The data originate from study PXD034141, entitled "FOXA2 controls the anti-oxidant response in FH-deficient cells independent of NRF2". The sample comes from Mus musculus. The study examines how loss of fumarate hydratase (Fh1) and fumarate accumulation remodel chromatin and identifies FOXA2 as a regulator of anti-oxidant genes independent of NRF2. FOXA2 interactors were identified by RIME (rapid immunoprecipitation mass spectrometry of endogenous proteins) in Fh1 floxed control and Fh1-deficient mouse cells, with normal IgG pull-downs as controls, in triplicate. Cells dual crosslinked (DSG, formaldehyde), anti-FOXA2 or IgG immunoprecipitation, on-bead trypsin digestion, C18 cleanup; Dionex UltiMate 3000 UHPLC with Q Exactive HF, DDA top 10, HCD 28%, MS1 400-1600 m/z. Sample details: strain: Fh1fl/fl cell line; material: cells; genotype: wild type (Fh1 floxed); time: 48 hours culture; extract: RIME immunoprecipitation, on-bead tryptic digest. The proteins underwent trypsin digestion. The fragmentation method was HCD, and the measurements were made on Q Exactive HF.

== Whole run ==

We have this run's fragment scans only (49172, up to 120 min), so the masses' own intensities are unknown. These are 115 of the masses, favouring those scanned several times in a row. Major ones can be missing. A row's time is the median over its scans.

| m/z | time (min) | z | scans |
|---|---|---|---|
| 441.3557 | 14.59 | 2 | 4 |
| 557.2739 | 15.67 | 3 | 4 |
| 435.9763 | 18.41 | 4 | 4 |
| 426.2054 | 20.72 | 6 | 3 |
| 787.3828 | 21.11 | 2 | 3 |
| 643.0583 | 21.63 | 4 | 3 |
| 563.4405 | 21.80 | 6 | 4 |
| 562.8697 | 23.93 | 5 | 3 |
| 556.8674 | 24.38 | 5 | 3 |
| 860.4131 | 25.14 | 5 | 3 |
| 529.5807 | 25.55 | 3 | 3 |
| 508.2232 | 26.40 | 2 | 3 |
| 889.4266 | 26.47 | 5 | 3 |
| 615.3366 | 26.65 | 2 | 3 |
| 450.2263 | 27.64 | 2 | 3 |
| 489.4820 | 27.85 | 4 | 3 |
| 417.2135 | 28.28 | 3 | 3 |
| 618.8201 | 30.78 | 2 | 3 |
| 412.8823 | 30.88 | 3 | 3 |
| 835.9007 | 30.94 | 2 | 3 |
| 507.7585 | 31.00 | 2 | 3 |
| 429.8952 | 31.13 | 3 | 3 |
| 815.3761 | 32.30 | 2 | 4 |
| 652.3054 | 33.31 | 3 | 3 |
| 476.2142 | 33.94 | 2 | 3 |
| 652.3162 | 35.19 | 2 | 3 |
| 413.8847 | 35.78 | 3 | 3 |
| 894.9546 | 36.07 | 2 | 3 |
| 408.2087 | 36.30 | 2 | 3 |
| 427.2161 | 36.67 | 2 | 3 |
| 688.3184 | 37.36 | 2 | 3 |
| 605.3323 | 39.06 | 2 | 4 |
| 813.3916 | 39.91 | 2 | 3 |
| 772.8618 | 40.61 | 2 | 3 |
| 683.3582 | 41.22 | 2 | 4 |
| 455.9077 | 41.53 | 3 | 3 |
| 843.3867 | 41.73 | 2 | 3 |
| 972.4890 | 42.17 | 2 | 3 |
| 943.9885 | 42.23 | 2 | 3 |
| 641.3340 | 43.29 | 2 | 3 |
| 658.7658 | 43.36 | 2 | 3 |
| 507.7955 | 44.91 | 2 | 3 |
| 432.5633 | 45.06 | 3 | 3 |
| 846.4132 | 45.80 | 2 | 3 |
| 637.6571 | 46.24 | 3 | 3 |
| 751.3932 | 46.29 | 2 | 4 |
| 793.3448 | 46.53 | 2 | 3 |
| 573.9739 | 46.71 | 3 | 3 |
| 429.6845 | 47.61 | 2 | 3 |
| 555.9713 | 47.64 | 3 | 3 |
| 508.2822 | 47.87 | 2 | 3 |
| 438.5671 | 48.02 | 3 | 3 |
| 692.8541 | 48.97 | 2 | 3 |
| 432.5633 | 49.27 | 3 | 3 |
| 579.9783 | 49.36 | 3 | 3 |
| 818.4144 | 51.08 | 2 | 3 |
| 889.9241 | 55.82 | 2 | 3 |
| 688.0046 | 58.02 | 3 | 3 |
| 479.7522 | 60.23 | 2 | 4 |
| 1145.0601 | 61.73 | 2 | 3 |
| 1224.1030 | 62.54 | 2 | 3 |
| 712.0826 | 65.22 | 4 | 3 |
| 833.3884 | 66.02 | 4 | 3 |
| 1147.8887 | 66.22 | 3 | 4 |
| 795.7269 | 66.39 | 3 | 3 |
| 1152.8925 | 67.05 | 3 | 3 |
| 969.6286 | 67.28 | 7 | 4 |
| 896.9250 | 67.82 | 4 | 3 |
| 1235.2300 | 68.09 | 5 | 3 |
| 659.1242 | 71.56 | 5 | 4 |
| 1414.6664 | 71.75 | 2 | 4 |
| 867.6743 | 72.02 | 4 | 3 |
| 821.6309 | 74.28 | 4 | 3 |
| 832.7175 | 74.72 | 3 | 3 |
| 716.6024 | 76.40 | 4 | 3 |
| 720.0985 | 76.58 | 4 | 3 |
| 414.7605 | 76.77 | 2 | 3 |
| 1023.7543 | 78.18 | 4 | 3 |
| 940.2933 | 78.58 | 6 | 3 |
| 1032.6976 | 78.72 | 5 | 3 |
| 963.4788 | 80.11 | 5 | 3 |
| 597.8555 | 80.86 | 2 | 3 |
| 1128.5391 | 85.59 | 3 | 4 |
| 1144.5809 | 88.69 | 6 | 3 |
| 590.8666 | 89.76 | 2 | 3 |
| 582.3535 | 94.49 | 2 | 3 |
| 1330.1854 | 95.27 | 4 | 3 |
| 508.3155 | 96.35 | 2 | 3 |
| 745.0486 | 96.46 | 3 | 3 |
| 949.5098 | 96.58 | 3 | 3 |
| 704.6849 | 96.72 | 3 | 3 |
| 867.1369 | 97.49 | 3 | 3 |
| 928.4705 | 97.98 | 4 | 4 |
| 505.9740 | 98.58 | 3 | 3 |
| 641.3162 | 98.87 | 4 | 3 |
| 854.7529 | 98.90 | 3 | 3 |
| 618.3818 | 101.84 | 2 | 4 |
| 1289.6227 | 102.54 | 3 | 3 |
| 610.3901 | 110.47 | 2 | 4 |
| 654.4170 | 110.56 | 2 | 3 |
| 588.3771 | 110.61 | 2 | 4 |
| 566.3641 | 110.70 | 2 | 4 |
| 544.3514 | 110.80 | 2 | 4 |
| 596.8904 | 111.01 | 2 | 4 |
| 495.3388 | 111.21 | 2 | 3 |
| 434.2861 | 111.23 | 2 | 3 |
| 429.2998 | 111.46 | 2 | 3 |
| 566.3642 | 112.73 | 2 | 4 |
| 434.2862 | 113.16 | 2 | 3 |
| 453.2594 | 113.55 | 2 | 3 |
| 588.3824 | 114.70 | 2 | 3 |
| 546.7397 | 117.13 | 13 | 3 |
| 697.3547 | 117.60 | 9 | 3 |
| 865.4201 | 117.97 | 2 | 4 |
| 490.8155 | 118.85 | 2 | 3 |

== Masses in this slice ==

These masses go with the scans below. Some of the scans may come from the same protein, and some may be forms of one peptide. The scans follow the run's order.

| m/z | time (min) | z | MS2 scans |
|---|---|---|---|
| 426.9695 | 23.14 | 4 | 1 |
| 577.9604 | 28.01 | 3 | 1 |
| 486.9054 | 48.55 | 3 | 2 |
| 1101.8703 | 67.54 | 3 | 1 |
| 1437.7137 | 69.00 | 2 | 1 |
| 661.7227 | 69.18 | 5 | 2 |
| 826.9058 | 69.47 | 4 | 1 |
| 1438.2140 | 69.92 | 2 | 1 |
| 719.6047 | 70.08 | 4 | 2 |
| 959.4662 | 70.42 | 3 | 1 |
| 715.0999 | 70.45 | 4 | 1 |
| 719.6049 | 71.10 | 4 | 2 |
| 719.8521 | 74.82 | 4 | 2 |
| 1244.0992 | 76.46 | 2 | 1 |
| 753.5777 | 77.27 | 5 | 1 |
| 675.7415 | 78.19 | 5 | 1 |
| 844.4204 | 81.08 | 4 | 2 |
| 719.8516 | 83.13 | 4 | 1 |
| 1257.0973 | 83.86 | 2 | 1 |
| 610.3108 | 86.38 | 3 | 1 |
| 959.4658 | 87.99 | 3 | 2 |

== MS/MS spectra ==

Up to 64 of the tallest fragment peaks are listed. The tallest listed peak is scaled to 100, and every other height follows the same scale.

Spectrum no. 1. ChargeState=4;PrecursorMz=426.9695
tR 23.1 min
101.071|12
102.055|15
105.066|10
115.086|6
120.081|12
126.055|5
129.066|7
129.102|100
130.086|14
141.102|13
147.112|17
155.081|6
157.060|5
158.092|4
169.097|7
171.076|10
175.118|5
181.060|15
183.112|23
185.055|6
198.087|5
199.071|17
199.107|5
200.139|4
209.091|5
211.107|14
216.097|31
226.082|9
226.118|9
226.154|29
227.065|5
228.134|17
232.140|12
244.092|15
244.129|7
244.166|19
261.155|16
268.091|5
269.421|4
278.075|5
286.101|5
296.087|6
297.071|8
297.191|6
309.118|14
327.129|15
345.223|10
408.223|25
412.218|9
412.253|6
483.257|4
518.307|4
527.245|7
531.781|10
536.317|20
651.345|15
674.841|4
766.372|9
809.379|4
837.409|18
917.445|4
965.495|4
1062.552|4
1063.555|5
Peak assignments: 129.10 (y1-H2O+); 408.22 (y3+); 536.32 (y4+); 837.41 (y7+); 228.13 (b2+); 147.11 (y1+); 261.16 (y2+); 102.06 (imm. E); 651.35 (y5+); 211.11 (b2-NH3+); 130.09 (y1-NH3+); 120.08 (imm. F); 101.07 (imm. Q); 531.78 (y9++); 766.37 (y6+); 412.22 (PKAD internal); 244.13 (y2-NH3+); 527.25 (PKADN(deam) internal); 297.19 (APK internal); 1063.56 (y9+ isotope); 483.26 (y8++); 1062.55 (y9+); 200.14 (a2+); 674.84 (y12++); 965.50 (y8+); 518.31 (y4-H2O+)
Rank 1: LNESQAPKADN(deam)KFNK 99%
From: Immunoglobulin G-binding protein A (spa, P38507, Staphylococcus aureus), a common contaminant

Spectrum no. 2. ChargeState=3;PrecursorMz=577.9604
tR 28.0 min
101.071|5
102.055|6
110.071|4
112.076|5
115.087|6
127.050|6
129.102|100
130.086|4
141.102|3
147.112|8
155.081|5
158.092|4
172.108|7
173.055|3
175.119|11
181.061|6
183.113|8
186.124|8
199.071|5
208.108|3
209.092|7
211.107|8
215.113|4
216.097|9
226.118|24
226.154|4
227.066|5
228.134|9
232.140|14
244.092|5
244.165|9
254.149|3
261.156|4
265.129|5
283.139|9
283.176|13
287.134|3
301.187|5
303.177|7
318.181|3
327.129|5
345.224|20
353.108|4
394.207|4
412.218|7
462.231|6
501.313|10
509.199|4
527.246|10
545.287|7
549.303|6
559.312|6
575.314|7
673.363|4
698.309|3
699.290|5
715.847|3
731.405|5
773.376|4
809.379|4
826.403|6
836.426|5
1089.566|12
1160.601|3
Peak assignments: 129.10 (y1-H2O+); 1089.57 (y9+); 228.13 (b2+); 211.11 (b2-NH3+); 147.11 (y1+); 545.29 (y9++); 102.06 (imm. E); 101.07 (imm. Q); 836.43 (y7+); 130.09 (y1-NH3+); 261.16 (y2+); 1160.60 (y10+)
Rank 1: LNESQAPK(fo)ADNKFNK 35%
From: Immunoglobulin G-binding protein A (spa, P38507, Staphylococcus aureus), a common contaminant, if the peptide is right

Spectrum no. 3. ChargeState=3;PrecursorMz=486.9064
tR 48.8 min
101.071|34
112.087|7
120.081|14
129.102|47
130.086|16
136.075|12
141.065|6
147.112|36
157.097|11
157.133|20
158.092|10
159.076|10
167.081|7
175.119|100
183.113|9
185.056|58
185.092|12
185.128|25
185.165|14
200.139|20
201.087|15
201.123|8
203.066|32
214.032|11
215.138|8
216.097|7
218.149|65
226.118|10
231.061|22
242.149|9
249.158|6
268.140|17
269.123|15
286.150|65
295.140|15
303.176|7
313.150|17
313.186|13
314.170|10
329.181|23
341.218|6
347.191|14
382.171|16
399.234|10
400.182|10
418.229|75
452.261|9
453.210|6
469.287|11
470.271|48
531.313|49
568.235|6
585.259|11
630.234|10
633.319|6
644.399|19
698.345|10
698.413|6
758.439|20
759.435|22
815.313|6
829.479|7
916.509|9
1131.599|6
Peak assignments: 418.23 (y4+); 218.15 (y2+); 531.31 (y5+); 129.10 (y1-H2O+); 147.11 (y1+); 101.07 (imm. Q); 203.07 (a2+); 329.18 (y3-H2O+); 231.06 (b2+); 758.44 (y7+); 200.14 (y2-H2O+); 644.40 (y6+); 313.15 (PSQ internal); 130.09 (y1-NH3+); 295.14 (PSQ-H2O internal); 347.19 (y3+); 585.26 (PSQSAN internal); 630.23 (b6+); 314.17 (LAE internal); 400.18 (PSQS internal); 916.51 (y9+); 201.12 (y2-NH3+); 829.48 (y8+); 341.22 (NLL internal); 1131.60 (y11+); 815.31 (b8+)
Rank 1: DDPSQSANLLAEAK 99%
From: Immunoglobulin G-binding protein A (spa, P38507, Staphylococcus aureus), a common contaminant

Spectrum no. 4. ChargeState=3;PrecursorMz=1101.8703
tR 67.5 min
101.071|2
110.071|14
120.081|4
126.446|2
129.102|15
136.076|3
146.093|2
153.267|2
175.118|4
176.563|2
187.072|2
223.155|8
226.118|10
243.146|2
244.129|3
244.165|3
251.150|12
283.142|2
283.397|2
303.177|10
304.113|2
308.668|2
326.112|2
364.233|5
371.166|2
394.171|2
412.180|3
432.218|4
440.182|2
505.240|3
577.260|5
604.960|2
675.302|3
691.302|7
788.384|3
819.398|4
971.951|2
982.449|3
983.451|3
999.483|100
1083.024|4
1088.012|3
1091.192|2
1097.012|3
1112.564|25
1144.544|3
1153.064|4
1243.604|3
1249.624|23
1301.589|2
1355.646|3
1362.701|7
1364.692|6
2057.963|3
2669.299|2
Peak assignments: 999.48 (y8+); 1112.56 (y9+); 1249.62 (y10+); 110.07 (imm. H); 251.15 (LH internal); 303.18 (y2+); 223.16 (LH-CO internal); 1362.70 (y11+); 691.30 (b6+); 577.26 (b5+); 364.23 (ILH internal); 432.22 (y3+); 175.12 (y1+); 120.08 (imm. F); 1153.06 (b19++); 819.40 (b7+); 675.30 (y5+); 136.08 (imm. Y); 983.45 (y8-NH3+ isotope); 982.45 (y8-NH3+); 412.18 (b4-H2O+); 1144.54 (b19-NH3++); 1088.01 (b18-NH3++); 244.13 (N(deam)K internal); 505.24 (N(deam)KFN internal); 788.38 (y6+); 243.15 (NK internal); 187.07 (b2+); 371.17 (QQN internal); 440.18 (FYE internal); 101.07 (imm. Q)
Rank 1: ADN(deam)KFNKEQQNAFYEILHLPNLNEEQR 85%; or ADNKFN(deam)KEQQNAFYEILHLPNLNEEQR 10%
The site of the modification is ambiguous.
From: Immunoglobulin G-binding protein A (spa, P38507, Staphylococcus aureus), a common contaminant

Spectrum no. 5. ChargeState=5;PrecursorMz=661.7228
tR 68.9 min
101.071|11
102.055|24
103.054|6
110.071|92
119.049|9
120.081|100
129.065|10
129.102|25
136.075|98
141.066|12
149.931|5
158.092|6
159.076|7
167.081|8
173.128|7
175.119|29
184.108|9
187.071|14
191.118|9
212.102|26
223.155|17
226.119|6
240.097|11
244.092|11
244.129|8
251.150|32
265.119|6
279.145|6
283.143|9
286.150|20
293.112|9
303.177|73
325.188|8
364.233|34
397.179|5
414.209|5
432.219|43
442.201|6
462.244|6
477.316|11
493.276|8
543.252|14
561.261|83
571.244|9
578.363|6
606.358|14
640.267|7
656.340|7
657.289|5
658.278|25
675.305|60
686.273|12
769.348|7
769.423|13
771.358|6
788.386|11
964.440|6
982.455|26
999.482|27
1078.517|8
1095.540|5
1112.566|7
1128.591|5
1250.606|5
Peak assignments: 120.08 (imm. F); 136.08 (imm. Y); 110.07 (imm. H); 561.26 (y4+); 303.18 (y2+); 675.31 (y5+); 432.22 (y3+); 364.23 (ILH internal); 251.15 (LH internal); 175.12 (y1+); 999.48 (y8+); 982.46 (y8-NH3+); 212.10 (PN internal); 658.28 (y5-NH3+); 102.06 (imm. E); 286.15 (y2-NH3+); 223.16 (LH-CO internal); 543.25 (y4-H2O+); 187.07 (b2+); 477.32 (ILHL internal); 101.07 (imm. Q); 244.09 (QN(deam) internal); 788.39 (y6+); 293.11 (YE internal); 184.11 (PN-CO internal); 325.19 (LPN internal); 244.13 (N(deam)K internal); 493.28 (EILH internal); 1078.52 (y26+++); 769.35 (b13++); 1112.57 (y9+); 159.08 (a2+); 158.09 (y1-NH3+); 771.36 (y6-NH3+); 265.12 (YE-CO internal); 462.24 (HLPN internal); 414.21 (y3-H2O+); 657.29 (y5-H2O+); 1095.54 (y9-NH3+)
Rank 1: ADN(deam)KFNKEQQN(deam)AFYEILHLPNLNEEQR 20%; or ADNKFN(deam)KEQQN(deam)AFYEILHLPNLNEEQR 15%; or ADN(deam)KFN(deam)KEQQNAFYEILHLPNLNEEQR 10%; or ADNKFNKEQQ(deam)N(deam)AFYEILHLPNLNEEQR 10%
The site of the modification is ambiguous.
From: Immunoglobulin G-binding protein A (spa, P38507, Staphylococcus aureus), a common contaminant, if the peptide is right

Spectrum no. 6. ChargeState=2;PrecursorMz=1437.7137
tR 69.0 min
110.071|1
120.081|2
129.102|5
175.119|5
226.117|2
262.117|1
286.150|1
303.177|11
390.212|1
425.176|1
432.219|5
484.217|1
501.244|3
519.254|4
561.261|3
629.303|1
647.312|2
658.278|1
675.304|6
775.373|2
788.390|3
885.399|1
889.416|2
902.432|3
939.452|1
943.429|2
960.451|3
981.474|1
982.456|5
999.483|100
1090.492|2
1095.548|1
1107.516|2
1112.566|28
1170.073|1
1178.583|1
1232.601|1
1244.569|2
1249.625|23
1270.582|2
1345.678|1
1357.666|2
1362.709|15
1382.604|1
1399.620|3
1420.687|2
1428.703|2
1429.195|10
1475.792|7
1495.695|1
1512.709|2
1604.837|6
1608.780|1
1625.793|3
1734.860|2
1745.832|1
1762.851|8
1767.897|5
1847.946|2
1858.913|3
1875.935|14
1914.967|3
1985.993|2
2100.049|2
Against scan 4, this peptide measures about 429.18 Da lighter. Shared peaks include that scan's y2+, y3+, y5+, y6+, y8+, y9+, y10+ and y11+. Shifted by that mass: scan 4's b7+ to 390.21 (b3+ here).
Peak assignments: 999.48 (y8+); 1112.57 (y9+); 1249.63 (y10+); 1362.71 (y11+); 1875.94 (b15+); 303.18 (y2+); 1429.20 (prec-NH3++); 1762.85 (b14+); 1475.79 (y12+); 675.30 (y5+); 1604.84 (y13+); 175.12 (y1+); 1767.90 (y14+); 982.46 (y8-NH3+); 432.22 (y3+); 519.25 (b4+); 561.26 (y4+); 902.43 (y7+); 1625.79 (b13+); 1914.97 (y15+); 788.39 (y6+); 1858.91 (b15-NH3+); 960.45 (b8+); 501.24 (b4-H2O+); 1399.62 (b11+); 2100.05 (y17+); 1512.71 (b12+); 1985.99 (y16+); 1847.95 (a15+); 647.31 (b5+); 775.37 (b6+); 120.08 (imm. F); 1090.49 (b9-NH3+); 1107.52 (b9+); 889.42 (b7+); 1270.58 (b10+); 943.43 (b8-NH3+); 1428.70 (prec-H2O++); 1734.86 (a14+); 1232.60 (y10-NH3+); 262.12 (b2+); 658.28 (y5-NH3+); 390.21 (b3+); 286.15 (y2-NH3+); 629.30 (b5-H2O+); 1178.58 (y19++); 1745.83 (b14-NH3+); 1608.78 (b13-NH3+); 1495.70 (b12-NH3+); 981.47 (y8-H2O+); 885.40 (y7-NH3+); 1095.55 (y9-NH3+); 110.07 (imm. H); 1382.60 (b11-NH3+); 1345.68 (y11-NH3+); 1170.07 (y19-NH3++)
Rank 1: FNKEQQNAFYEILHLPNLNEEQR 99%
From: Immunoglobulin G-binding protein A (spa, P38507, Staphylococcus aureus), a common contaminant

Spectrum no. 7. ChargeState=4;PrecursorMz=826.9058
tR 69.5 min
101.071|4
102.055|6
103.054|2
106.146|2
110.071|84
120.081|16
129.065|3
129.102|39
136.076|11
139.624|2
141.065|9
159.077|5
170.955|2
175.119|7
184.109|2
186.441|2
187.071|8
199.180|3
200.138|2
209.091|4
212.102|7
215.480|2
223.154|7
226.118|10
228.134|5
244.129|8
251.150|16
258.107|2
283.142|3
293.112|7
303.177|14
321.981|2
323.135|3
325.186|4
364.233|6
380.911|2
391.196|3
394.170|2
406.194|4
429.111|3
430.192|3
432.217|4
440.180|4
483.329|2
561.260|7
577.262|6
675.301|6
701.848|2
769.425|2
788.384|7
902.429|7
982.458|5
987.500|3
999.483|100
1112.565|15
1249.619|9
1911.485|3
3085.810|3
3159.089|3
Peak assignments: 999.48 (y8+); 110.07 (imm. H); 120.08 (imm. F); 251.15 (LH internal); 1112.57 (y9+); 303.18 (y2+); 136.08 (imm. Y); 1249.62 (y10+); 244.13 (N(deam)K internal); 187.07 (b2+); 788.38 (y6+); 293.11 (YE internal); 223.15 (LH-CO internal); 561.26 (y4+); 175.12 (y1+); 212.10 (PN internal); 902.43 (y7+); 364.23 (ILH internal); 675.30 (y5+); 102.06 (imm. E); 577.26 (b5+); 228.13 (NL internal); 159.08 (a2+); 982.46 (y8-NH3+); 101.07 (imm. Q); 325.19 (LPN internal); 432.22 (y3+); 440.18 (FYE internal); 406.19 (YEI internal); 430.19 (b4+); 391.20 (N(deam)KF internal); 200.14 (NL-CO internal); 184.11 (PN-CO internal); 258.11 (EQ internal)
Rank 1: ADN(deam)KFNKEQQNAFYEILHLPNLNEEQR with an M+1 precursor 75%; or ADN(deam)KFNKEQQN(deam)AFYEILHLPNLNEEQR 5%
From: Immunoglobulin G-binding protein A (spa, P38507, Staphylococcus aureus), a common contaminant, if the peptide is right

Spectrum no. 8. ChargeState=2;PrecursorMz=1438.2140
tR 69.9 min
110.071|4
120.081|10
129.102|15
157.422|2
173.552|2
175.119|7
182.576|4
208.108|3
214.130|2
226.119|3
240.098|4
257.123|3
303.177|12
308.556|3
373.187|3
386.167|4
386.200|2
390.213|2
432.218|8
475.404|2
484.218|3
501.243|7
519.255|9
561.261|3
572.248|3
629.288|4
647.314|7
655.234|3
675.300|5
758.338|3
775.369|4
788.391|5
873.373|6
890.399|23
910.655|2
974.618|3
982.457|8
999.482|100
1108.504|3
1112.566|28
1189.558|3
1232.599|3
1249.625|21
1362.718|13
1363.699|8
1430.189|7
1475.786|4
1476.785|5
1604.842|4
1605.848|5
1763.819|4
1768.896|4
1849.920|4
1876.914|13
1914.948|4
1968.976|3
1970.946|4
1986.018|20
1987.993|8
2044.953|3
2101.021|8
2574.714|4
Against scan 6, this peptide measures about 1.00 Da heavier. Shared peaks include scan 6's y8+, y9+, y10+, y11+, y12+, y13+, y15+ and y16+. Moved by the same mass: that scan's b7+ to 890.40, b9+ to 1108.50, b14+ to 1763.82, b15+ to 1876.91, y17+ to 2101.02.
Peak assignments: 999.48 (y8+); 1112.57 (y9+); 890.40 (b7+); 1249.63 (y10+); 1986.02 (y16+); 1362.72 (y11+); 1876.91 (b15+); 303.18 (y2+); 120.08 (imm. F); 519.26 (b4+); 432.22 (y3+); 2101.02 (y17+); 982.46 (y8-NH3+); 175.12 (y1+); 501.24 (b4-H2O+); 647.31 (b5+); 873.37 (b7-NH3+); 675.30 (y5+); 1476.79 (y12+ isotope); 788.39 (y6+); 1605.85 (y13+ isotope); 1475.79 (y12+); 1763.82 (b14+); 1914.95 (y15+); 1604.84 (y13+); 775.37 (b6+); 110.07 (imm. H); 386.17 (EQQ internal); 1232.60 (y10-NH3+); 1968.98 (y16-NH3+); 373.19 (b3-NH3+); 561.26 (y4+); 758.34 (b6-NH3+); 257.12 (QQ internal); 1108.50 (b9+); 390.21 (b3+); 386.20 (KEQ internal)
Rank 1: FNKEQQN(deam)AFYEILHLPNLNEEQR 99%
From: Immunoglobulin G-binding protein A (spa, P38507, Staphylococcus aureus), a common contaminant

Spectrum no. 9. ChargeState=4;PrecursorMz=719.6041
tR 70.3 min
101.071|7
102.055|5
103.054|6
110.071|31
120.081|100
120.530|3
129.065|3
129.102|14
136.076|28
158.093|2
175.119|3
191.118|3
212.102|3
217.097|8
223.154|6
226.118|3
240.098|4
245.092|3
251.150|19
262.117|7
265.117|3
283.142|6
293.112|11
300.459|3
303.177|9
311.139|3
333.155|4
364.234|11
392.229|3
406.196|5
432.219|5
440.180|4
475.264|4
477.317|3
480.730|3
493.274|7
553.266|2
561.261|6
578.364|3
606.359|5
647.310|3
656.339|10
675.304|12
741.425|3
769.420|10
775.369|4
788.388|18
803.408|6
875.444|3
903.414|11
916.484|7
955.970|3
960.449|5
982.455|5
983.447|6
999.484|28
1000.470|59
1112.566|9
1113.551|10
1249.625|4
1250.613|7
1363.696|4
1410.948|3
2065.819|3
Same neutral mass as scan 8, at another charge and at about the same time. A modification may sit on another residue here, which would move the fragments between the two sites. The peaks in common include that scan's b5+, b6+, y1+, y2+, y3+, y4+, y5+ and y6+.
Peak assignments: 120.08 (imm. F); 1000.47 (y8+); 110.07 (imm. H); 136.08 (imm. Y); 251.15 (LH internal); 788.39 (y6+); 675.30 (y5+); 293.11 (YE internal); 364.23 (ILH internal); 903.41 (y7+); 1113.55 (y9+); 303.18 (y2+); 101.07 (imm. Q); 1250.61 (y10+); 493.27 (EILH internal); 262.12 (b2+); 983.45 (y8-NH3+); 803.41 (y13++); 223.15 (LH-CO internal); 283.14 (FY-CO internal); 561.26 (y4+); 406.20 (YEI internal); 432.22 (y3+); 102.06 (imm. E); 982.46 (y8-H2O+); 960.45 (b8+); 333.16 (NAF internal); 440.18 (FYE internal); 775.37 (b6+); 1363.70 (y11+); 175.12 (y1+); 311.14 (FY internal); 480.73 (b8++); 245.09 (b2-NH3+); 265.12 (YE-CO internal); 647.31 (b5+); 477.32 (ILHL internal); 553.27 (FYEI internal); 158.09 (y1-NH3+)
Rank 1: FNKEQQNAFYEILHLPN(deam)LNEEQR 99%
From: Immunoglobulin G-binding protein A (spa, P38507, Staphylococcus aureus), a common contaminant

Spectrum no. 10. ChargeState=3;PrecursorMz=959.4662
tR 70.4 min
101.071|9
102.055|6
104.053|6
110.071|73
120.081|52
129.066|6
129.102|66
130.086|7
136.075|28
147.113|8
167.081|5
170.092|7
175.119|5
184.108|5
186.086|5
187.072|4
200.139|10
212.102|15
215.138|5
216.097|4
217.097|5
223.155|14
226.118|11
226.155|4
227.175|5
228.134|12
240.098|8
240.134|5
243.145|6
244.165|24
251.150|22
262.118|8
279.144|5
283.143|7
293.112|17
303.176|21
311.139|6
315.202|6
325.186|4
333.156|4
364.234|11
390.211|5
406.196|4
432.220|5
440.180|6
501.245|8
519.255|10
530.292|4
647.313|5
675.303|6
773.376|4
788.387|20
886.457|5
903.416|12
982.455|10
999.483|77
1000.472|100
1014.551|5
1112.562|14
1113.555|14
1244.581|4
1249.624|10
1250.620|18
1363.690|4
Peak assignments: 1000.47 (y8+); 110.07 (imm. H); 120.08 (imm. F); 136.08 (imm. Y); 251.15 (LH internal); 303.18 (y2+); 788.39 (y6+); 1250.62 (y10+); 293.11 (YE internal); 1113.56 (y9+); 223.16 (LH-CO internal); 228.13 (LN internal); 903.42 (y7+); 364.23 (ILH internal); 519.26 (b4+); 200.14 (LN-CO internal); 982.46 (y8-H2O+); 101.07 (imm. Q); 501.25 (b4-H2O+); 262.12 (b2+); 283.14 (FY-CO internal); 102.06 (imm. E); 440.18 (FYE internal); 243.15 (NK internal); 311.14 (FY internal); 675.30 (y5+); 390.21 (b3+); 647.31 (b5+); 227.18 (IL internal); 432.22 (y3+); 186.09 (NA internal); 175.12 (y1+); 406.20 (YEI internal); 1363.69 (y11+); 333.16 (NAF internal)
Rank 1: FNKEQQNAFYEILHLPN(deam)LNEEQR with an M+1 precursor 40%; or FNKEQQN(deam)AFYEILHLPN(deam)LNEEQR 35%; or FNKEQQ(deam)NAFYEILHLPN(deam)LNEEQR 10%
From: Immunoglobulin G-binding protein A (spa, P38507, Staphylococcus aureus), a common contaminant

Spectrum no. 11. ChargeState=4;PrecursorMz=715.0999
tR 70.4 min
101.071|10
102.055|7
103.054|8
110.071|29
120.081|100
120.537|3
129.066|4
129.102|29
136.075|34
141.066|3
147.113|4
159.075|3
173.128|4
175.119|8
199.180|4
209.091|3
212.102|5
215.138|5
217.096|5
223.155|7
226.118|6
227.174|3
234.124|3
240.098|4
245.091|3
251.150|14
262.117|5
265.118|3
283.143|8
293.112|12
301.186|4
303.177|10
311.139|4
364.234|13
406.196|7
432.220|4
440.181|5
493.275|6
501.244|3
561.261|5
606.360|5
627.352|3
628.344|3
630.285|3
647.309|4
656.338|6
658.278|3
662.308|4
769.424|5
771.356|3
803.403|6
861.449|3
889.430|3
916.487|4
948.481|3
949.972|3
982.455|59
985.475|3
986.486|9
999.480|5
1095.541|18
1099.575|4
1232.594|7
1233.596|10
Compared with scan 6, the neutral mass is about 17.04 Da lighter. Shared peaks include that scan's b2+, b5+, y1+, y2+, y3+ and y4+. Shifted by that mass: that scan's y5+ to 658.28, y6+ to 771.36, y8+ to 982.46, y9+ to 1095.54, y10+ to 1232.59.
Peak assignments: 120.08 (imm. F); 982.46 (y8+); 136.08 (imm. Y); 110.07 (imm. H); 1095.54 (y9+); 251.15 (LH internal); 364.23 (ILH internal); 293.11 (YE internal); 1233.60 (y10+ isotope); 303.18 (y2+); 101.07 (imm. Q); 283.14 (FY-CO internal); 175.12 (y1+); 1232.59 (y10+); 406.20 (YEI internal); 223.16 (LH-CO internal); 102.06 (imm. E); 493.28 (EILH internal); 561.26 (y4+); 440.18 (FYE internal); 212.10 (PN internal); 262.12 (b2+); 647.31 (b5+); 199.18 (IL-CO internal); 311.14 (FY internal); 432.22 (y3+); 227.17 (IL internal); 501.24 (b4-H2O+); 245.09 (b2-NH3+); 265.12 (YE-CO internal); 234.12 (a2+); 771.36 (y6+); 630.29 (b5-NH3+); 658.28 (y5+)
Rank 1: FNKEQQNAFYEILHLPNLN(-nh3)EEQR 65%; or FNKEQQNAFYEILHLPN(-nh3)LNEEQR 5%
The site of the modification is ambiguous.
From: Immunoglobulin G-binding protein A (spa, P38507, Staphylococcus aureus), a common contaminant, if the peptide is right

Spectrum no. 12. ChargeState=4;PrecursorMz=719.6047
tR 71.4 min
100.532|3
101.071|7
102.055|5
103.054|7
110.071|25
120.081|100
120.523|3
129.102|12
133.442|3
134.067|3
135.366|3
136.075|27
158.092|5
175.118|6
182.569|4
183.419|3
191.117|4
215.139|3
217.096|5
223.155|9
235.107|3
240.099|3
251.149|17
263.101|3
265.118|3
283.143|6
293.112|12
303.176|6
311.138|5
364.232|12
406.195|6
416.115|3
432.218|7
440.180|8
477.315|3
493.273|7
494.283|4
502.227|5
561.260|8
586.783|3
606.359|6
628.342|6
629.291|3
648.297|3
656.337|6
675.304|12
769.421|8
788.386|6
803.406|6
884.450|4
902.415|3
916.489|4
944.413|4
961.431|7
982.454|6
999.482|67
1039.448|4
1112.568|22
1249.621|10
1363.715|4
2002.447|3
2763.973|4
Same precursor as scan 9. A modification may sit on another residue here, which would move the fragments between the two sites. Recurring here: that scan's y1+, y2+, y3+, y4+, y5+ and y6+.
Peak assignments: 120.08 (imm. F); 999.48 (y8+); 136.08 (imm. Y); 110.07 (imm. H); 1112.57 (y9+); 251.15 (LH internal); 293.11 (YE internal); 675.30 (y5+); 364.23 (ILH internal); 1249.62 (y10+); 223.16 (LH-CO internal); 561.26 (y4+); 440.18 (FYE internal); 432.22 (y3+); 101.07 (imm. Q); 493.27 (EILH internal); 961.43 (b8+); 303.18 (y2+); 283.14 (FY-CO internal); 982.45 (y8-NH3+); 406.20 (YEI internal); 788.39 (y6+); 175.12 (y1+); 158.09 (y1-NH3+); 502.23 (b4-H2O+); 102.06 (imm. E); 311.14 (FY internal); 944.41 (b8-NH3+); 884.45 (y14++); 477.32 (ILHL internal); 648.30 (b5+); 235.11 (a2+); 265.12 (YE-CO internal); 263.10 (b2+)
Rank 1: FN(deam)KEQQNAFYEILHLPNLNEEQR 95%
From: Immunoglobulin G-binding protein A (spa, P38507, Staphylococcus aureus), a common contaminant

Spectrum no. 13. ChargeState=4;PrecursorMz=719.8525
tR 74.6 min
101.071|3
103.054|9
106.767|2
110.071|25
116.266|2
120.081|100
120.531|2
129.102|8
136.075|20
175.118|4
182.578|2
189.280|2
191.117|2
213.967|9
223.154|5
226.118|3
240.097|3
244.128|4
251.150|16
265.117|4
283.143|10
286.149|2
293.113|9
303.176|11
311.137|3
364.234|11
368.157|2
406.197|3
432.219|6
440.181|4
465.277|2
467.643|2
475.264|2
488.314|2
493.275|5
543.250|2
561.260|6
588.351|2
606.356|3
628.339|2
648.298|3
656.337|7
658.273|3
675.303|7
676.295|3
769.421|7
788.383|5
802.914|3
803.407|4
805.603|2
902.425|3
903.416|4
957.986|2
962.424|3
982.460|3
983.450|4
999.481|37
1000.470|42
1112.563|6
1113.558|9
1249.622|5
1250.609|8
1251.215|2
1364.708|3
Peak assignments: 120.08 (imm. F); 999.48 (y8+); 110.07 (imm. H); 136.08 (imm. Y); 251.15 (LH internal); 303.18 (y2+); 364.23 (ILH internal); 283.14 (FY-CO internal); 293.11 (YE internal); 675.30 (y5+); 561.26 (y4+); 1112.56 (y9+); 432.22 (y3+); 223.15 (LH-CO internal); 788.38 (y6+); 493.28 (EILH internal); 1249.62 (y10+); 175.12 (y1+); 244.13 (N(deam)K internal); 440.18 (FYE internal); 265.12 (YE-CO internal); 406.20 (YEI internal); 101.07 (imm. Q); 982.46 (y8-NH3+); 648.30 (b5+); 311.14 (FY internal); 962.42 (b8+); 902.43 (y7+); 658.27 (y5-NH3+); 802.91 (y13++); 286.15 (y2-NH3+); 543.25 (y4-H2O+); 957.99 (y15++)
Rank 1: FN(deam)KEQQN(deam)AFYEILHLPNLNEEQR 40%; or FN(deam)KEQQ(deam)NAFYEILHLPNLNEEQR 20%; or FN(deam)KEQQNAFYEILHLPNLNEEQR with an M+1 precursor 15%; or FNKEQ(deam)QN(deam)AFYEILHLPNLNEEQR 15%
From: Immunoglobulin G-binding protein A (spa, P38507, Staphylococcus aureus), a common contaminant

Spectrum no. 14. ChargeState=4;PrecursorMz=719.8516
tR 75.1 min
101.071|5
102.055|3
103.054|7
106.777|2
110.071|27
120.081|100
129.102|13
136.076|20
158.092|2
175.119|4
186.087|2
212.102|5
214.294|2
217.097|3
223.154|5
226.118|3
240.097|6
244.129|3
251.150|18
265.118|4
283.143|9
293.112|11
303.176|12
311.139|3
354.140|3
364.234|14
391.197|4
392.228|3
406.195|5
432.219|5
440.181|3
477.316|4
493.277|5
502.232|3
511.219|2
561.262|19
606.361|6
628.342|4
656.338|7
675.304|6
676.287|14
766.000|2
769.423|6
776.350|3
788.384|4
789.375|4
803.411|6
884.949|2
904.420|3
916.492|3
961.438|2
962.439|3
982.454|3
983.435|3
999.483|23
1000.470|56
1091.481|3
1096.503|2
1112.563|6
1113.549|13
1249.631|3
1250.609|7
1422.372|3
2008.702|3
Against scan 8, this peptide measures about 0.96 Da heavier. The peaks in common include that scan's y1+, y2+, y3+ and y4+. Shifted by that mass: that scan's b6+ to 776.35, y9+ to 1113.55, y10+ to 1250.61.
Peak assignments: 120.08 (imm. F); 1000.47 (y8+); 110.07 (imm. H); 136.08 (imm. Y); 561.26 (y4+); 251.15 (LH internal); 676.29 (y5+); 364.23 (ILH internal); 1113.55 (y9+); 303.18 (y2+); 293.11 (YE internal); 283.14 (FY-CO internal); 1250.61 (y10+); 803.41 (y13++); 101.07 (imm. Q); 493.28 (EILH internal); 223.15 (LH-CO internal); 212.10 (PN internal); 406.20 (YEI internal); 432.22 (y3+); 265.12 (YE-CO internal); 391.20 (b3+); 789.38 (y6+); 477.32 (ILHL internal); 175.12 (y1+); 776.35 (b6+); 440.18 (FYE internal); 102.06 (imm. E); 244.13 (N(deam)K internal); 982.45 (y8-H2O+); 983.44 (y8-NH3+); 311.14 (FY internal); 502.23 (b4-H2O+); 962.44 (b8+ isotope); 1091.48 (b9-NH3+); 158.09 (y1-NH3+); 961.44 (b8+); 511.22 (AFYE internal); 186.09 (NA internal); 884.95 (y14++)
Rank 1: FN(deam)KEQQNAFYEILHLPNLN(deam)EEQR 55%; or FN(deam)KEQQNAFYEILHLPN(deam)LNEEQR 35%
The site of the modification is ambiguous.
From: Immunoglobulin G-binding protein A (spa, P38507, Staphylococcus aureus), a common contaminant

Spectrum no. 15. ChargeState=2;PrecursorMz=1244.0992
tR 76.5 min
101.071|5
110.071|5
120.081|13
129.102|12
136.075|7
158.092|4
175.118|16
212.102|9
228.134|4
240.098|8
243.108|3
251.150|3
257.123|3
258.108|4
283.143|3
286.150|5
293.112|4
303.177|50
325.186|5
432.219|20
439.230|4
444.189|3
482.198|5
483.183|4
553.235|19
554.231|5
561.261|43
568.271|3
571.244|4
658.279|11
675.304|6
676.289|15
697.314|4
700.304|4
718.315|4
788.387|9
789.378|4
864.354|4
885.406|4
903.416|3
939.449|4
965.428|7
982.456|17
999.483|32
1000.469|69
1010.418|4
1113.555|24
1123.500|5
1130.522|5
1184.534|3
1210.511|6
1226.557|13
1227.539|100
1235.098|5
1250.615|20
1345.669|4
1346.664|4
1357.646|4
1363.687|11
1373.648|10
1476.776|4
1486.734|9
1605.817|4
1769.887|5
Peak assignments: 1000.47 (y8+); 303.18 (y2+); 561.26 (y4+); 1113.56 (y9+); 1250.62 (y10+); 432.22 (y3+); 553.24 (b5-H2O+); 982.46 (y8-H2O+); 175.12 (y1+); 676.29 (y5+); 120.08 (imm. F); 1363.69 (y11+); 658.28 (y5-H2O+); 1373.65 (b11+); 1486.73 (b12+); 212.10 (PN internal); 240.10 (b2-H2O+); 136.08 (imm. Y); 286.15 (y2-NH3+); 1235.10 (prec-NH3++); 325.19 (LPN internal); 1123.50 (b9+); 110.07 (imm. H); 482.20 (b4-H2O+); 101.07 (imm. Q); 293.11 (YE internal); 885.41 (y7-H2O+); 1476.78 (y12+); 258.11 (b2+); 864.35 (b7-NH3+); 158.09 (y1-NH3+); 571.24 (b5+); 1605.82 (y13+); 228.13 (NL internal); 483.18 (b4-NH3+); 718.32 (b6+); 1010.42 (b8+); 700.30 (b6-H2O+); 1346.66 (y11-NH3+); 1345.67 (y11-H2O+); 789.38 (y6+); 243.11 (QN internal); 257.12 (QQ internal); 903.42 (y7+); 251.15 (LH internal)
Rank 1: EQQNAFYEILHLPNLN(deam)EEQR with an M+1 precursor 90%
From: Immunoglobulin G-binding protein A (spa, P38507, Staphylococcus aureus), a common contaminant

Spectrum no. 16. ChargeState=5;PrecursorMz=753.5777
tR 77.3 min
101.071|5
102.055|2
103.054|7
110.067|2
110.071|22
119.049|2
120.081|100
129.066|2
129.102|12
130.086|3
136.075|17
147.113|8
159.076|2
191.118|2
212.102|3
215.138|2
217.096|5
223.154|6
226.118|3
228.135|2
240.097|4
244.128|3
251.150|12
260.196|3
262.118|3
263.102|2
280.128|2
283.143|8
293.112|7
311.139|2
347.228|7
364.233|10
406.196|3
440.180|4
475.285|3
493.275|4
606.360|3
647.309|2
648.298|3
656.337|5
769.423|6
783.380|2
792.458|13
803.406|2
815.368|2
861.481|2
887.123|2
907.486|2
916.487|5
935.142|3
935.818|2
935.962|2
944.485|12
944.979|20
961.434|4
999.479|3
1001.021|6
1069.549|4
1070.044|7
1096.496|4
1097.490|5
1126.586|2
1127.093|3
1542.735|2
Peak assignments: 120.08 (imm. F); 110.07 (imm. H); 944.98 (y16++ isotope); 136.08 (imm. Y); 792.46 (y7+); 944.49 (y16++); 129.10 (y1-H2O+); 251.15 (LH internal); 364.23 (ILH internal); 147.11 (y1+); 283.14 (FY-CO internal); 1070.04 (y18++ isotope); 347.23 (y3+); 293.11 (YE internal); 1001.02 (y17++); 223.15 (LH-CO internal); 101.07 (imm. Q); 1069.55 (y18++); 440.18 (FYE internal); 961.43 (b8+); 493.28 (EILH internal); 130.09 (y1-NH3+); 212.10 (PN internal); 475.29 (y4+); 648.30 (b5+); 244.13 (N(deam)K internal); 406.20 (YEI internal); 260.20 (y2+); 935.14 (y23+++); 311.14 (FY internal); 907.49 (y8+); 935.96 (y16-NH3++); 102.06 (imm. E); 263.10 (b2+); 228.14 (NL internal)
Rank 1: FN(deam)KEQQNAFYEILHLPNLNEEQRN(deam)GFIQSLK 40%; or FNKEQQN(deam)AFYEILHLPNLNEEQRN(deam)GFIQSLK 20%; or FNKEQ(deam)QNAFYEILHLPNLNEEQRN(deam)GFIQSLK 15%; or FNKEQQ(deam)NAFYEILHLPNLNEEQRN(deam)GFIQSLK 10%
The site of the modification is ambiguous.
From: Immunoglobulin G-binding protein A (spa, P38507, Staphylococcus aureus), a common contaminant

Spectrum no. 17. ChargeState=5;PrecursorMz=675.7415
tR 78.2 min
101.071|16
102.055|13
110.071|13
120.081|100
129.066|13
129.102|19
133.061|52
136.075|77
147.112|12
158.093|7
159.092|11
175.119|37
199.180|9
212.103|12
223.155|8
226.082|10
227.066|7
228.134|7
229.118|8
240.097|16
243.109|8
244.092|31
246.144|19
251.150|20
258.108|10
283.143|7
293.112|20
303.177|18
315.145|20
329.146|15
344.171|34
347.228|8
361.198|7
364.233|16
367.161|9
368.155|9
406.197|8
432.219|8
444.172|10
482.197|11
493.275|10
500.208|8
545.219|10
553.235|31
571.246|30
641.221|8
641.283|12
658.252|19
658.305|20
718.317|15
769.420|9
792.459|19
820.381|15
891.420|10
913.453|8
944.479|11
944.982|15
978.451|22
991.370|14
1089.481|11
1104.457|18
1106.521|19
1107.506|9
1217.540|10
Peak assignments: 120.08 (imm. F); 136.08 (imm. Y); 553.24 (b5-H2O+); 571.25 (b5+); 129.10 (y1-H2O+); 792.46 (y7+); 101.07 (imm. Q); 240.10 (b2-H2O+); 364.23 (ILH internal); 944.98 (y16++ isotope); 718.32 (b6+); 110.07 (imm. H); 102.06 (a1+); 147.11 (y1+); 944.48 (y16++); 482.20 (b4-H2O+); 493.28 (EILH internal); 258.11 (b2+); 368.16 (b3-H2O+); 347.23 (y3+); 432.22 (NGFI internal); 406.20 (YEI internal); 500.21 (b4+)
Rank 1: EQQNAFYEILHLPN(deam)LNEEQRNGFIQSLK with an M+1 precursor 45%; or EQQNAFYEILHLPN(deam)LNEEQRN(deam)GFIQSLK 10%; or EQQNAFYEILHLPNLN(deam)EEQRN(deam)GFIQSLK 10%; or EQQNAFYEILHLPNLNEEQ(deam)RNGFIQSLK with an M+1 precursor 10%
From: Immunoglobulin G-binding protein A (spa, P38507, Staphylococcus aureus), a common contaminant, if the peptide is right

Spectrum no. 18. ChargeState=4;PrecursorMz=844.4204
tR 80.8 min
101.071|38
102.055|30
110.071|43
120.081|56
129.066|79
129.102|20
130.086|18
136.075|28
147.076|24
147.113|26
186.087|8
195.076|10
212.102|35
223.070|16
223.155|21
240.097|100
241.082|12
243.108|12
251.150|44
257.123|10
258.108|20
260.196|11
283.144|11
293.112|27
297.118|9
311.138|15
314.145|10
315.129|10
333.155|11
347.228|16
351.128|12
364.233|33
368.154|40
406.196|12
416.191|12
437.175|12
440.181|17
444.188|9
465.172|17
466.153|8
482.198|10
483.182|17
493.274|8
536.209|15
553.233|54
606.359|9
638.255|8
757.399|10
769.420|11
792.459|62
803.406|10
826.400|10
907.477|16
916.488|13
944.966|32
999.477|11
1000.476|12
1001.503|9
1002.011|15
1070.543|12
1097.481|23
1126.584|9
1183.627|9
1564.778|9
Peak assignments: 240.10 (b2-H2O+); 792.46 (y7+); 120.08 (imm. F); 553.23 (b5-H2O+); 251.15 (LH internal); 110.07 (imm. H); 368.15 (b3-H2O+); 101.07 (imm. Q); 212.10 (PN internal); 364.23 (ILH internal); 944.97 (y16++); 102.06 (a1+); 136.08 (imm. Y); 293.11 (YE internal); 147.11 (y1+); 223.16 (LH-CO internal); 129.10 (y1-H2O+); 258.11 (b2+); 130.09 (y1-NH3+); 483.18 (b4-NH3+); 440.18 (FYE internal); 907.48 (y8+); 347.23 (y3+); 1002.01 (y17++ isotope); 311.14 (FY internal); 241.08 (b2-NH3+); 243.11 (QN internal); 406.20 (YEI internal); 333.16 (NAF internal); 283.14 (FY-CO internal); 260.20 (y2+); 257.12 (QQ internal); 482.20 (b4-H2O+); 314.15 (QNA internal); 1001.50 (y17++); 1126.58 (y19++); 493.27 (EILH internal); 186.09 (NA internal)
Rank 1: EQQNAFYEILHLPNLN(deam)EEQRN(deam)GFIQSLK 45%; or EQQNAFYEILHLPN(deam)LNEEQRN(deam)GFIQSLK 25%; or EQQNAFYEILHLPNLNEEQ(deam)RN(deam)GFIQSLK 15%
The site of the modification is ambiguous.
From: Immunoglobulin G-binding protein A (spa, P38507, Staphylococcus aureus), a common contaminant, if the peptide is right

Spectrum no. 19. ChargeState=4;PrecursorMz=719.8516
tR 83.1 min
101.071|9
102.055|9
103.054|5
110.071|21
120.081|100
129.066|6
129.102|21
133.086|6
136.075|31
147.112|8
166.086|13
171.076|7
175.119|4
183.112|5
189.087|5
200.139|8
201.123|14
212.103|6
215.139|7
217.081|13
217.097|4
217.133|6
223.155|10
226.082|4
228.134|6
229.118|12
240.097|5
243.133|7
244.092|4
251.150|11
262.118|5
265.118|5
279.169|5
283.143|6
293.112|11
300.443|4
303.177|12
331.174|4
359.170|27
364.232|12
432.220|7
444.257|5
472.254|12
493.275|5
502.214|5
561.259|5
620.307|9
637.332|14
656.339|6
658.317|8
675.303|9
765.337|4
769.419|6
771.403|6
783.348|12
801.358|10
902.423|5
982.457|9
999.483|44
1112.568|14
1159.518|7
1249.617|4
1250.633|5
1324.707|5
Peak assignments: 120.08 (imm. F); 999.48 (y8+); 136.08 (imm. Y); 110.07 (imm. H); 1112.57 (y9+); 364.23 (ILH internal); 303.18 (y2+); 251.15 (LH internal); 293.11 (YE internal); 223.16 (LH-CO internal); 101.07 (imm. Q); 102.06 (imm. E); 675.30 (y5+); 982.46 (y8-NH3+); 200.14 (NL-CO internal); 215.14 (EI-CO internal); 432.22 (y3+); 243.13 (EI internal); 212.10 (PN internal); 228.13 (NL internal); 262.12 (b2+); 493.28 (EILH internal); 265.12 (YE-CO internal); 561.26 (y4+); 902.42 (y7+); 244.09 (NE internal); 175.12 (y1+); 226.08 (NE-H2O internal); 1249.62 (y10+)
Rank 1: FNKEQQ(deam)N(deam)AFYEILHLPNLNEEQR 20%; or FNKEQ(deam)QN(deam)AFYEILHLPNLNEEQR 20%; or FNKEQQ(deam)NAFYEILHLPNLNEEQR with an M+1 precursor 15%; or FNKEQ(deam)QNAFYEILHLPNLNEEQR with an M+1 precursor 15%
From: Immunoglobulin G-binding protein A (spa, P38507, Staphylococcus aureus), a common contaminant, if the peptide is right

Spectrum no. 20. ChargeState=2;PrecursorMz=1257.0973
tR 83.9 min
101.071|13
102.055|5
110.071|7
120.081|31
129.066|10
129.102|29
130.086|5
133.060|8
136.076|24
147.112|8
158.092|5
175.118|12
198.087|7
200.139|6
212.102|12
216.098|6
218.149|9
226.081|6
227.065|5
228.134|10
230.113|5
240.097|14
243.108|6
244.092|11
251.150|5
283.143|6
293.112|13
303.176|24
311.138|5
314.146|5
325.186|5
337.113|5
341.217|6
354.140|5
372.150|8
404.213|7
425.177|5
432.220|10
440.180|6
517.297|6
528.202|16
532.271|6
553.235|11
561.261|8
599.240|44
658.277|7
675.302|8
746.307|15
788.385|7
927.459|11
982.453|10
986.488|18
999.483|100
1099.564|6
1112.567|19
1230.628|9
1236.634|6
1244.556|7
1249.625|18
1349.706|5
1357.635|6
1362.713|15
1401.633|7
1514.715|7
Against scan 6, the neutral mass is about 361.23 Da lighter. Recurring here: that scan's y3+, y4+, y5+, y6+, y8+, y9+, y10+ and y11+. Shifted by that mass: scan 6's b14+ to 1401.63 (b11+ here), b15+ to 1514.72 (b12+ here).
Peak assignments: 999.48 (y8+); 599.24 (b5+); 120.08 (imm. F); 303.18 (y2+); 136.08 (imm. Y); 1112.57 (y9+); 1249.63 (y10+); 528.20 (b4+); 746.31 (b6+); 1362.71 (y11+); 101.07 (imm. Q); 293.11 (YE internal); 175.12 (y1+); 212.10 (PN internal); 244.09 (NE internal); 228.13 (NL internal); 432.22 (y3+); 982.45 (y8-NH3+); 675.30 (y5+); 561.26 (y4+); 788.39 (y6+); 1401.63 (b11+); 1514.72 (b12+); 658.28 (y5-NH3+); 110.07 (imm. H); 226.08 (NE-H2O internal); 283.14 (FY-CO internal); 243.11 (QN internal); 200.14 (NL-CO internal); 216.10 (NE-CO internal); 440.18 (FYE internal); 102.06 (imm. E); 314.15 (QNA internal); 251.15 (LH internal); 158.09 (y1-NH3+); 325.19 (LPN internal); 311.14 (FY internal)
Rank 1: (fo)-EQQNAFYEILHLPNLNEEQR 90%
From: Immunoglobulin G-binding protein A (spa, P38507, Staphylococcus aureus), a common contaminant

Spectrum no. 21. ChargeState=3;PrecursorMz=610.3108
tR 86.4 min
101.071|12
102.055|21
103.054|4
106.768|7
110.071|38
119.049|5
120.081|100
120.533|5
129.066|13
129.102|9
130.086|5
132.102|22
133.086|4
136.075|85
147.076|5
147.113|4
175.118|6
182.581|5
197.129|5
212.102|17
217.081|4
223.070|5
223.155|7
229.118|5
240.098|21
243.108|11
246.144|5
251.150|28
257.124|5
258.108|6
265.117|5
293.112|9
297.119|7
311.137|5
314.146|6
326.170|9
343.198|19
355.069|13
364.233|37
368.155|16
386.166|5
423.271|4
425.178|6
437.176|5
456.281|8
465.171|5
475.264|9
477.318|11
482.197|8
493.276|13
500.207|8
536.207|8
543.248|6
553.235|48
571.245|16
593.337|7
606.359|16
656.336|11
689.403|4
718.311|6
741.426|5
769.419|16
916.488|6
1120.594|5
Peak assignments: 120.08 (imm. F); 136.08 (imm. Y); 553.24 (b5-H2O+); 110.07 (imm. H); 364.23 (ILH internal); 251.15 (LH internal); 132.10 (y1+); 102.06 (a1+); 240.10 (b2-H2O+); 343.20 (y3+); 212.10 (PN internal); 368.16 (b3-H2O+); 571.25 (b5+); 493.28 (EILH internal); 101.07 (imm. Q); 243.11 (QN internal); 477.32 (ILHL internal); 326.17 (y3-NH3+); 293.11 (YE internal); 482.20 (b4-H2O+); 456.28 (y4+); 500.21 (b4+); 223.16 (LH-CO internal); 593.34 (y5+); 258.11 (b2+); 543.25 (a5+); 718.31 (b6+); 314.15 (QNA internal); 229.12 (y2-NH3+); 265.12 (YE-CO internal); 311.14 (FY internal); 246.14 (y2+); 257.12 (QQ internal); 386.17 (b3+); 689.40 (y6-NH3+)
Rank 1: EQQNAFYEILHLPNL 99%
From: Immunoglobulin G-binding protein A (spa, P38507, Staphylococcus aureus), a common contaminant

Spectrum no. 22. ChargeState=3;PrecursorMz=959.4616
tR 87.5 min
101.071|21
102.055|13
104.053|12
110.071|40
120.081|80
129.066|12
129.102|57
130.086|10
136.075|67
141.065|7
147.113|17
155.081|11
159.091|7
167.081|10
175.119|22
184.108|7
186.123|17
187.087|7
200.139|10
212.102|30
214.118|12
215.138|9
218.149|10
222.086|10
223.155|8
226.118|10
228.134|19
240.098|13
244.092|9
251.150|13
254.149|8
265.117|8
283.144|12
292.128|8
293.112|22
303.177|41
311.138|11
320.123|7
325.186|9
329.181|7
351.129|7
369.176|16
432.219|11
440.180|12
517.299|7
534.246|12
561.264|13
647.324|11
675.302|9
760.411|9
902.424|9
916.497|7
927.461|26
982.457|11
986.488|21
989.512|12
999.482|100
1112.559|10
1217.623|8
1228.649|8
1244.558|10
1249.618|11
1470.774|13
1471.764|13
Peak assignments: 999.48 (y8+); 120.08 (imm. F); 136.08 (imm. Y); 303.18 (y2+); 110.07 (imm. H); 175.12 (y1+); 101.07 (imm. Q); 102.06 (imm. E); 561.26 (y4+); 440.18 (FYE internal); 432.22 (y3+); 1249.62 (y10+); 982.46 (y8-NH3+); 1112.56 (y9+); 902.42 (y7+); 325.19 (LPN internal); 675.30 (y5+)
Rank 1: FN(deam)KEQQN(deam)AFYEILHLPNLNEEQR 25%; or FNKEQQN(deam)AFYEILHLPNLNEEQR with an M+1 precursor 15%; or FNKEQQ(deam)N(deam)AFYEILHLPNLNEEQR 15%; or FN(deam)KEQ(deam)QNAFYEILHLPNLNEEQR 10%
From: Immunoglobulin G-binding protein A (spa, P38507, Staphylococcus aureus), a common contaminant, if the peptide is right

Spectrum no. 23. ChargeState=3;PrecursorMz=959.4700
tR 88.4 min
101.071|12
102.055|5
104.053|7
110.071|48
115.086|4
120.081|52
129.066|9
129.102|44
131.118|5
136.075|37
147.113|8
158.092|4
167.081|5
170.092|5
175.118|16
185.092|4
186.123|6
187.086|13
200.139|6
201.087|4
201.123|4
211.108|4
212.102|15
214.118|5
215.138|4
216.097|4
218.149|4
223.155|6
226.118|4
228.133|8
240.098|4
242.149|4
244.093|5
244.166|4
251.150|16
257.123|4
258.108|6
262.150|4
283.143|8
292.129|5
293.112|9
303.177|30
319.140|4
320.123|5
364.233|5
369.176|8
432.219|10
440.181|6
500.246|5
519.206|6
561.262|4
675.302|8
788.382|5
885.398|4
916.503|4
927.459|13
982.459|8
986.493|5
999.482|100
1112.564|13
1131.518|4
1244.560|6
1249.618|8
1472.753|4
Peak assignments: 999.48 (y8+); 120.08 (imm. F); 110.07 (imm. H); 136.08 (imm. Y); 303.18 (y2+); 251.15 (LH internal); 175.12 (y1+); 212.10 (PN internal); 1112.56 (y9+); 101.07 (imm. Q); 432.22 (y3+); 293.11 (YE internal); 675.30 (y5+); 982.46 (y8-NH3+); 228.13 (NL internal); 1249.62 (y10+); 223.16 (LH-CO internal); 200.14 (NL-CO internal); 440.18 (FYE internal); 258.11 (EQ internal); 364.23 (ILH internal); 500.25 (y8++); 102.06 (imm. E); 244.09 (NE internal); 788.38 (y6+); 216.10 (NE-CO internal); 240.10 (EQ-H2O internal); 158.09 (y1-NH3+); 561.26 (y4+); 257.12 (QQ internal); 885.40 (y7-NH3+)
Rank 1: FN(deam)KEQQNAFYEILHLPNLNEEQR with an M+1 precursor 65%; or FNKEQ(deam)QNAFYEILHLPNLNEEQR with an M+1 precursor 10%; or FN(deam)KEQQN(deam)AFYEILHLPNLNEEQR 5%
From: Immunoglobulin G-binding protein A (spa, P38507, Staphylococcus aureus), a common contaminant, if the peptide is right

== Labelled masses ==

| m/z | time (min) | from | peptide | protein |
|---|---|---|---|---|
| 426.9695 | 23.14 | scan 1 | LNESQAPKADN(deam)KFNK | spa of Staphylococcus aureus, a contaminant |
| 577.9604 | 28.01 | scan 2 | LNESQAPK(fo)ADNKFNK (only a guess) | spa of Staphylococcus aureus, a contaminant, if the peptide is right |
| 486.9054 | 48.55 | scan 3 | DDPSQSANLLAEAK | spa of Staphylococcus aureus, a contaminant |
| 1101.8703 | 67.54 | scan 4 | ADN(deam)KFNKEQQNAFYEILHLPNLNEEQR (site uncertain) | spa of Staphylococcus aureus, a contaminant |
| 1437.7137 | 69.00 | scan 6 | FNKEQQNAFYEILHLPNLNEEQR | spa of Staphylococcus aureus, a contaminant |
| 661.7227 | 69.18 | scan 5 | ADN(deam)KFNKEQQN(deam)AFYEILHLPNLNEEQR (only a guess) | spa of Staphylococcus aureus, a contaminant, if the peptide is right |
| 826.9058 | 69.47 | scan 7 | ADN(deam)KFNKEQQNAFYEILHLPNLNEEQR with an M+1 precursor (uncertain) | spa of Staphylococcus aureus, a contaminant, if the peptide is right |
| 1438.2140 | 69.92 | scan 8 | FNKEQQN(deam)AFYEILHLPNLNEEQR | spa of Staphylococcus aureus, a contaminant |
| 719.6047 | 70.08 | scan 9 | FNKEQQNAFYEILHLPN(deam)LNEEQR | spa of Staphylococcus aureus, a contaminant |
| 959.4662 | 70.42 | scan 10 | FNKEQQNAFYEILHLPN(deam)LNEEQR with an M+1 precursor (modification uncertain) | spa of Staphylococcus aureus, a contaminant |
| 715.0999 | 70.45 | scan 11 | FNKEQQNAFYEILHLPNLN(-nh3)EEQR (uncertain) | spa of Staphylococcus aureus, a contaminant, if the peptide is right |
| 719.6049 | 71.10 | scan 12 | FN(deam)KEQQNAFYEILHLPNLNEEQR | spa of Staphylococcus aureus, a contaminant |
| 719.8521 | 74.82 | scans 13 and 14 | FN(deam)KEQQNAFYEILHLPNLN(deam)EEQR (site uncertain) | spa of Staphylococcus aureus, a contaminant |
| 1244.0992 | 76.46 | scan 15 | EQQNAFYEILHLPNLN(deam)EEQR with an M+1 precursor | spa of Staphylococcus aureus, a contaminant |
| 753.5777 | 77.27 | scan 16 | FN(deam)KEQQNAFYEILHLPNLNEEQRN(deam)GFIQSLK (site uncertain) | spa of Staphylococcus aureus, a contaminant |
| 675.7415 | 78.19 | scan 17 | EQQNAFYEILHLPN(deam)LNEEQRNGFIQSLK with an M+1 precursor (only a guess) | spa of Staphylococcus aureus, a contaminant, if the peptide is right |
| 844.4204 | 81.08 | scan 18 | EQQNAFYEILHLPNLN(deam)EEQRN(deam)GFIQSLK (only a guess) | spa of Staphylococcus aureus, a contaminant, if the peptide is right |
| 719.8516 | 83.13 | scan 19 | FNKEQQ(deam)N(deam)AFYEILHLPNLNEEQR (only a guess) | spa of Staphylococcus aureus, a contaminant, if the peptide is right |
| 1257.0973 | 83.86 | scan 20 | (fo)-EQQNAFYEILHLPNLNEEQR | spa of Staphylococcus aureus, a contaminant |
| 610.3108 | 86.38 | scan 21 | EQQNAFYEILHLPNL | spa of Staphylococcus aureus, a contaminant |
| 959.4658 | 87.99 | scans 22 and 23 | FN(deam)KEQQNAFYEILHLPNLNEEQR with an M+1 precursor (uncertain) | spa of Staphylococcus aureus, a contaminant, if the peptide is right |

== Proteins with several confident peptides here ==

- Scans 1, 3, 4, 6, 8, 9, 10, 12, 13, 14, 15, 16, 20 and 21: 7 peptides of Immunoglobulin G-binding protein A (spa, P38507, Staphylococcus aureus), a common contaminant. These scans cover residues 189-202 and 204-246 of its 508 residues. Scans 2, 5, 7, 11, 17, 18, 19, 22 and 23 may belong here too.